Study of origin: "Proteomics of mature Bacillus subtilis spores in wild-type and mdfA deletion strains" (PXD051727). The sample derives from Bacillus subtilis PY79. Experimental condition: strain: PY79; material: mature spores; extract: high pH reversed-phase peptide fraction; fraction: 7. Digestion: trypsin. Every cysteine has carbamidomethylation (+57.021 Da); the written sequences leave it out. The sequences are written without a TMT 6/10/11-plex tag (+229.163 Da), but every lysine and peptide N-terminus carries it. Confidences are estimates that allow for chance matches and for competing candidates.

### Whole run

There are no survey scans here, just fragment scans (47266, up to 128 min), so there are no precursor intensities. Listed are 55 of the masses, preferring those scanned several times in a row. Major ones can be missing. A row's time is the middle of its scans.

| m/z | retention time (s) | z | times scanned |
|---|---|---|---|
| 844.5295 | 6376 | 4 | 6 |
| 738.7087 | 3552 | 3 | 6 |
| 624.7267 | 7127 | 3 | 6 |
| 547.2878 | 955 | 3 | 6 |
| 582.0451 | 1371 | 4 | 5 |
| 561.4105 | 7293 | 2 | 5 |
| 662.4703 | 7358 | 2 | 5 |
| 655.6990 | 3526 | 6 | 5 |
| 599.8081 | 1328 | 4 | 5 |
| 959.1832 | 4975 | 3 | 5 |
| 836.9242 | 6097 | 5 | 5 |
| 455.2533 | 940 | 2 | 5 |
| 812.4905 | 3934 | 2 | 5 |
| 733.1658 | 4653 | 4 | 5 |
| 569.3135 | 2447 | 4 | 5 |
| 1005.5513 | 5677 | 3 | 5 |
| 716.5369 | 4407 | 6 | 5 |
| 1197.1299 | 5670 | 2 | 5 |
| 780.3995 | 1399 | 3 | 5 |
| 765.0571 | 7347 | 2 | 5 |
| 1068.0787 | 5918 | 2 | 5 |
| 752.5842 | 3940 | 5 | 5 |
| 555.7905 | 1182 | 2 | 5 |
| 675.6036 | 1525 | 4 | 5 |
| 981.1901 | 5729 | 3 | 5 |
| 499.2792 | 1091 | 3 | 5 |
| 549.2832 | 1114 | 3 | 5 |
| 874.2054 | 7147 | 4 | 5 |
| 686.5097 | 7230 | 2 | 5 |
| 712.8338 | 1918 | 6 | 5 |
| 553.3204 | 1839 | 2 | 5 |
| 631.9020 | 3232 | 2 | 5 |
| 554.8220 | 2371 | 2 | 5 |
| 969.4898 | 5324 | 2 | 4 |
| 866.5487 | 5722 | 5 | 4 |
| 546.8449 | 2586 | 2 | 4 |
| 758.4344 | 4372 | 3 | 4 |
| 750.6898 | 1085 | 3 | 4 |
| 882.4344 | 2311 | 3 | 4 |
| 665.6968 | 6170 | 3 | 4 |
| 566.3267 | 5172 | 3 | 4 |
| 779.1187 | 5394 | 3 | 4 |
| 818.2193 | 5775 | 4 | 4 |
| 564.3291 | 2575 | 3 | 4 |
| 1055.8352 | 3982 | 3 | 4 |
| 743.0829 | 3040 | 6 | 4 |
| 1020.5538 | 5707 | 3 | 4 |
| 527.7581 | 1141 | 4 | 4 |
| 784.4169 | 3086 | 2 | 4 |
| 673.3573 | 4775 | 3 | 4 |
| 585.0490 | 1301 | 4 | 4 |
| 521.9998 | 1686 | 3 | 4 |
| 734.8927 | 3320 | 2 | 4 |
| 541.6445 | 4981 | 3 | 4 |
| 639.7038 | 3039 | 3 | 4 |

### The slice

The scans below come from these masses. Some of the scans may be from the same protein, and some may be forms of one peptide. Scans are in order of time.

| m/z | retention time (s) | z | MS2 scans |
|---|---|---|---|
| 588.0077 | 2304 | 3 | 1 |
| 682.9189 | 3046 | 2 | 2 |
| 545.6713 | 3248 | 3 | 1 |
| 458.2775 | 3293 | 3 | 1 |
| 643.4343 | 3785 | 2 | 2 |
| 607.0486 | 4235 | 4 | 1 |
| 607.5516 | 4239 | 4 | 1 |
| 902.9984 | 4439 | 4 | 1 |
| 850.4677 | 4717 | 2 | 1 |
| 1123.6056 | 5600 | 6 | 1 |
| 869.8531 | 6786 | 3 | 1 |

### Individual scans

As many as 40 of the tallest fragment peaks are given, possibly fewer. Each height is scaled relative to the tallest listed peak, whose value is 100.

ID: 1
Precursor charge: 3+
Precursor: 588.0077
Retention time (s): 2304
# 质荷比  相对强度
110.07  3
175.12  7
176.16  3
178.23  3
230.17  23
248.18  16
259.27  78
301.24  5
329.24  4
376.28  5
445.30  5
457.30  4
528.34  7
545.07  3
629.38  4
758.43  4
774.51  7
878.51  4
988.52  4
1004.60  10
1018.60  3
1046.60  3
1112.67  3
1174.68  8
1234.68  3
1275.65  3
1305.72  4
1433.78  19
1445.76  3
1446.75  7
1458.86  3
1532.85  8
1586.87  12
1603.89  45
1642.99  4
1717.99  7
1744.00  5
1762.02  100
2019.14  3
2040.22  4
Marked peaks:
175.12: y1+
774.51: y4+
1004.60: y6+
1234.68: y8+
1305.72: y9+
1433.78: y11+
329.24: b1+
457.30: b3+
528.34: b4+
629.38: b5+
758.43: b6+
988.52: b8+
1458.86: b10+
301.24: a1+
1762.02: precursor+
230.17: whole tag
Rank 1: VGAATETELKER
Certainty: very high

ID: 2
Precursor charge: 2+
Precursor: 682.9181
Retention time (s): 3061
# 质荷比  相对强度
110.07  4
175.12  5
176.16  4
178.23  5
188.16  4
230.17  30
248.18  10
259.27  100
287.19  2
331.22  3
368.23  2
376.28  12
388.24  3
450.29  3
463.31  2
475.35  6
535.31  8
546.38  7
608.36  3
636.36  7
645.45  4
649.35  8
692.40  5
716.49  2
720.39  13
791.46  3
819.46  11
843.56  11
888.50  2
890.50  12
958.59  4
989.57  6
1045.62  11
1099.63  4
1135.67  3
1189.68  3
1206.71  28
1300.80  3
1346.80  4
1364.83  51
Marked peaks:
376.28: y1+
475.35: y2+
546.38: y3+
645.45: y4+
716.49: y5+
287.19: b1+
388.24: b2+
535.31: b3+
649.35: b4+
720.39: b5+
819.46: b6+
890.50: b7+
989.57: b8+
692.40: a5+
791.46: a6+
1364.83: precursor+
230.17: whole tag
Rank 1: GTFNAVAVK
Certainty: very high

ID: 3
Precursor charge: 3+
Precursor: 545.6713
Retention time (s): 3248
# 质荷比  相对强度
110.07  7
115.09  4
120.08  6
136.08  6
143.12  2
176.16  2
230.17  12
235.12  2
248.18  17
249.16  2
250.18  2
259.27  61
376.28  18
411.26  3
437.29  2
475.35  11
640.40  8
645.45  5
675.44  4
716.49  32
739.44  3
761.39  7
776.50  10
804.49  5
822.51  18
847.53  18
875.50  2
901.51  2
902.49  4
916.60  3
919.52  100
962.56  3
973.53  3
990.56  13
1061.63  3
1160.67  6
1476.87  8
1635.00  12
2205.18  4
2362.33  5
Against scan 2, this peptide measures about 270.17 Da heavier. Recurring here: that scan's y1+, y2+, y4+ and y5+. Shifted by that mass: scan 2's b4+ to 919.52 (b6+ here), b5+ to 990.56 (b7+ here), b7+ to 1160.67 (b9+ here).
Marked peaks:
376.28: y1+
475.35: y2+
645.45: y4+
716.49: y5+
250.18: b2++
804.49: b5+
919.52: b6+
990.56: b7+
1160.67: b9+
640.40: b4-NH3+
901.51: b6-H2O+
902.49: b6-NH3+
973.53: b7-NH3+
776.50: a5+
962.56: a7+
1635.00: precursor+
120.08: imm. F
230.17: whole tag
Rank 1: LRGTFN[Deamidated]AVAVK
Certainty: very high

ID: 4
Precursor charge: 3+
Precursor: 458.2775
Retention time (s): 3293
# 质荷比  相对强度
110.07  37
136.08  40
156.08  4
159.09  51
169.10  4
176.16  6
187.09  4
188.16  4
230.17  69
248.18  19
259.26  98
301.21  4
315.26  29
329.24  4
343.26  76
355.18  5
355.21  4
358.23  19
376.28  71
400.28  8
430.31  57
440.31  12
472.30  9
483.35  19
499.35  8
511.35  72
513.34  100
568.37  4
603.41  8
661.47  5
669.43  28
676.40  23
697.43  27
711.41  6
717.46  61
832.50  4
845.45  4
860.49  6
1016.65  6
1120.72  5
Marked peaks:
376.28: y1+
513.34: y2+
676.40: y3+
343.26: b1+
440.31: b2+
511.35: b3+
697.43: b4+
860.49: b5+
845.45: y4-NH3+
315.26: a1+
483.35: a3+
669.43: a4+
832.50: a5+
169.10: int. PA
355.18: int. PAW
110.07: imm. H
136.08: imm. Y
159.09: imm. W
230.17: whole tag
Rank 1: IPAWYHK
Certainty: very high

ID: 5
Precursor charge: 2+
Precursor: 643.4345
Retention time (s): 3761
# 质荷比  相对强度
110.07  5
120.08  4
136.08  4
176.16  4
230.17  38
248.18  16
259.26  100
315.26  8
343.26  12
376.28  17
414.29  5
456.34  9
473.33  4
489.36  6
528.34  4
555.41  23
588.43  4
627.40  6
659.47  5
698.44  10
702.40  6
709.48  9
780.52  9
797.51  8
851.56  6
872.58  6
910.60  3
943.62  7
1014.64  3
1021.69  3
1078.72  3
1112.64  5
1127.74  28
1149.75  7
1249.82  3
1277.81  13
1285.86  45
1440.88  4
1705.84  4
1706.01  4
Marked peaks:
376.28: y1+
489.36: y2+
588.43: y3+
659.47: y4+
872.58: y7+
943.62: y8+
343.26: b1+
414.29: b2+
528.34: b4+
627.40: b5+
698.44: b6+
797.51: b7+
910.60: b8+
315.26: a1+
1285.86: precursor+
230.17: whole tag
Rank 1: LAGGVAVIK
Certainty: very high

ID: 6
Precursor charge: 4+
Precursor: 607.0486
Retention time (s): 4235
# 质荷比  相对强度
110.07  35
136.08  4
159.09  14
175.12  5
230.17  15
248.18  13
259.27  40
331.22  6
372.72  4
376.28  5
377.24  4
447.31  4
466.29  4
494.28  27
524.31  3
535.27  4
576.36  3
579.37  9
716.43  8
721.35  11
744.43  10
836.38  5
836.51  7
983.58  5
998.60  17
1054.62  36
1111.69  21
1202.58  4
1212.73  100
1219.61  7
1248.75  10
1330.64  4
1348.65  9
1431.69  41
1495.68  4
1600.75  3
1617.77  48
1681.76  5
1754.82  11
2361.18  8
Marked peaks:
175.12: y1+
535.27: y4+
721.35: y5+
836.38: y6+
1219.61: y9+
1348.65: y10+
1495.68: y11+
1681.76: y12+
331.22: b1+
494.28: b2+
744.43: b4+
372.72: b4++
1202.58: y9-NH3+
1330.64: y10-H2O+
1431.69: y11-CH4SO+
1617.77: y12-CH4SO+
1754.82: y13-CH4SO+
466.29: a2+
579.37: a3+
716.43: a4+
110.07: imm. H
136.08: imm. Y
159.09: imm. W
230.17: whole tag
Rank 1: TYLHWM[Oxidation]ENIRDWCISR
Certainty: very high

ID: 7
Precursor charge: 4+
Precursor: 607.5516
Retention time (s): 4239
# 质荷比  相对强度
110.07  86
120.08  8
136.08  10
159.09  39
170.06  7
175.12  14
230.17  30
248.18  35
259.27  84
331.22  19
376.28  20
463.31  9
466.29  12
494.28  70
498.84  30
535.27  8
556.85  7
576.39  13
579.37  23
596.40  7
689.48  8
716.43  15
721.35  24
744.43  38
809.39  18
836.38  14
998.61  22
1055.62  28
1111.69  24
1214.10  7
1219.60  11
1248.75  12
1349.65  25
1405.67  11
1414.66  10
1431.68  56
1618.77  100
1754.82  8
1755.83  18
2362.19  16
Marked peaks:
175.12: y1+
535.27: y4+
721.35: y5+
836.38: y6+
1219.60: y9+
331.22: b1+
494.28: b2+
744.43: b4+
1431.68: y11-CH4SO+
1754.82: y13-CH4SO+
466.29: a2+
579.37: a3+
716.43: a4+
110.07: imm. H
136.08: imm. Y
159.09: imm. W
230.17: whole tag
1755.83: y13-CH4SO+ M+1
Rank 1: TYLHWM[Oxidation]ENIRDWCISR at M+2
Certainty: high
Other possibilities: TYLHW[Oxidation]MENIRDWCISR at M+2 - very low
The fragments leave the site open.

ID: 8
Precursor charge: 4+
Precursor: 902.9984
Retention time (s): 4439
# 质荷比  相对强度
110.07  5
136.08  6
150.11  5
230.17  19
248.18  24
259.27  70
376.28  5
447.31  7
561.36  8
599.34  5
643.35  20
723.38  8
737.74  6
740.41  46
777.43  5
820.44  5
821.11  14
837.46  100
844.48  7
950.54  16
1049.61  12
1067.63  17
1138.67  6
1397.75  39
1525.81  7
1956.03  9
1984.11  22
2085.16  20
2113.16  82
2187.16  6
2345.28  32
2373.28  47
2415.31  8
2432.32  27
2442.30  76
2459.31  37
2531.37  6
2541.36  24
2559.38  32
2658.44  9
Marked peaks:
643.35: y6+
740.41: y7+
837.46: y8+
950.54: y9+
1049.61: y10+
2541.36: y22+
1067.63: b5+
1138.67: b6+
1397.75: b9+
1525.81: b10+
1984.11: b12+
2113.16: b13+
2373.28: b15+
2559.38: b17+
2658.44: b18+
723.38: y7-NH3+
820.44: y8-NH3+
2442.30: b16-H2O+
2085.16: a13+
2345.28: a15+
2531.37: a17+
136.08: imm. Y
230.17: whole tag
Rank 1: GKFFEAGSDQTKEPYSVVIPPPNVTGR at M+1
Certainty: high

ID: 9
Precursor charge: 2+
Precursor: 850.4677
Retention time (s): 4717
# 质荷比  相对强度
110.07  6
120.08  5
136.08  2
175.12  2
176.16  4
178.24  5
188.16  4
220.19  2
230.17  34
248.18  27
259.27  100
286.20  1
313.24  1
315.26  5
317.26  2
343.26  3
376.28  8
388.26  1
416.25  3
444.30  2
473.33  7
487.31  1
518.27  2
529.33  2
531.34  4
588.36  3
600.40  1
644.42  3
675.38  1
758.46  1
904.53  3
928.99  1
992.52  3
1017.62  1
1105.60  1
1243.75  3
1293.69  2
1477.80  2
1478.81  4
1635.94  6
Marked peaks:
175.12: y1+
343.26: b1+
444.30: b2+
531.34: b3+
644.42: b4+
904.53: b6+
1017.62: b7+
518.27: y4-CH4SO+
992.52: y8-CH4SO+
1105.60: y9-CH4SO+
1293.69: y11-CH4SO+
315.26: a1+
136.08: imm. Y
230.17: whole tag
Rank 1: LTSLPYLTPM[Oxidation]YR
Certainty: high

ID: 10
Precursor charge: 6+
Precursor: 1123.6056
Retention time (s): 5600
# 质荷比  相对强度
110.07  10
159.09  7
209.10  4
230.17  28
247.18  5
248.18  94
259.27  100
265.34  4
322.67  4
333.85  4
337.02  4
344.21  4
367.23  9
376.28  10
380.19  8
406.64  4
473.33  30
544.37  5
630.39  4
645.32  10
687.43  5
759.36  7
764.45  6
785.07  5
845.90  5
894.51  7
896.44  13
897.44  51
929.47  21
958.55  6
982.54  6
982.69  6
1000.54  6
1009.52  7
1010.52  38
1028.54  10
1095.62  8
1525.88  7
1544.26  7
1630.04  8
Marked peaks: -
Rank 1: no confident match

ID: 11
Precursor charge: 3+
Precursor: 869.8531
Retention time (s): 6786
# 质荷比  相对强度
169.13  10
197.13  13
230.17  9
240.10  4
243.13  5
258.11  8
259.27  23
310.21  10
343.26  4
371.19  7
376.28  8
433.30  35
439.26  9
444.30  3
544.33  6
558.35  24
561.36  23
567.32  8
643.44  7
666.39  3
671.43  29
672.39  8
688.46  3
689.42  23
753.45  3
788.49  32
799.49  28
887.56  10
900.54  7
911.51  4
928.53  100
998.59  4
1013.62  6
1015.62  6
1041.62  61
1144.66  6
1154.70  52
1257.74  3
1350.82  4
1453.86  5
Marked peaks:
376.28: y1+
433.30: y2+
561.36: y3+
689.42: y4+
788.49: y5+
887.56: y6+
1015.62: y7+
1144.66: y8+
1257.74: y9+
1453.86: y11+
343.26: b1+
444.30: b2+
558.35: b3+
671.43: b4+
799.49: b5+
928.53: b6+
1041.62: b7+
1154.70: b8+
1350.82: b10+
544.33: y3-NH3+
672.39: y4-NH3+
998.59: y7-NH3+
911.51: b6-NH3+
643.44: a4+
900.54: a6+
1013.62: a7+
169.13: int. PV-CO
197.13: int. PV
240.10: int. QE-H2O
243.13: int. EI
258.11: int. QE
310.21: int. LPV
371.19: int. IQE
439.26: int. PVLE
567.32: int. PVLEQ
666.39: int. PVLEQV
230.17: whole tag
Rank 1: ITNIQEILPVLEQVVQQGK
Certainty: very high

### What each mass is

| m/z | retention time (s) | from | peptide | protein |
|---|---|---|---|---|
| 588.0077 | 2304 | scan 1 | VGAATETELKER | groEL |
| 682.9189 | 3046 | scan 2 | GTFNAVAVK | groEL |
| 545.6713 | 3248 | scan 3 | LRGTFN[Deamidated]AVAVK | groEL |
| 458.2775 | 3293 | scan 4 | IPAWYHK | valS |
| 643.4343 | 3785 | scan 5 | LAGGVAVIK | groEL |
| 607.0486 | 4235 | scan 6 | TYLHWM[Oxidation]ENIRDWCISR | valS |
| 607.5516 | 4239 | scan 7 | TYLHWM[Oxidation]ENIRDWCISR at M+2 (site uncertain) | valS |
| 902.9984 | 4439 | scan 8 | GKFFEAGSDQTKEPYSVVIPPPNVTGR at M+1 | valS |
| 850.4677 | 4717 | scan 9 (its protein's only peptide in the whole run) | LTSLPYLTPM[Oxidation]YR | yitE (rests on one peptide) |
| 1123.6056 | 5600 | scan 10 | no label | - |
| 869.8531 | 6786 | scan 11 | ITNIQEILPVLEQVVQQGK | groEL |

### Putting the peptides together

- Scans 1, 2, 3, 5 and 11: 5 peptides of Chaperonin GroEL (groEL, P28598). These scans cover residues 225-243, 265-275 and 370-390 of its 544 residues.
- Scans 4, 6, 7 and 8: 3 peptides of Valine--tRNA ligase (valS, Q05873). These scans cover residues 28-54, 395-410 and 418-424 of its 880 residues.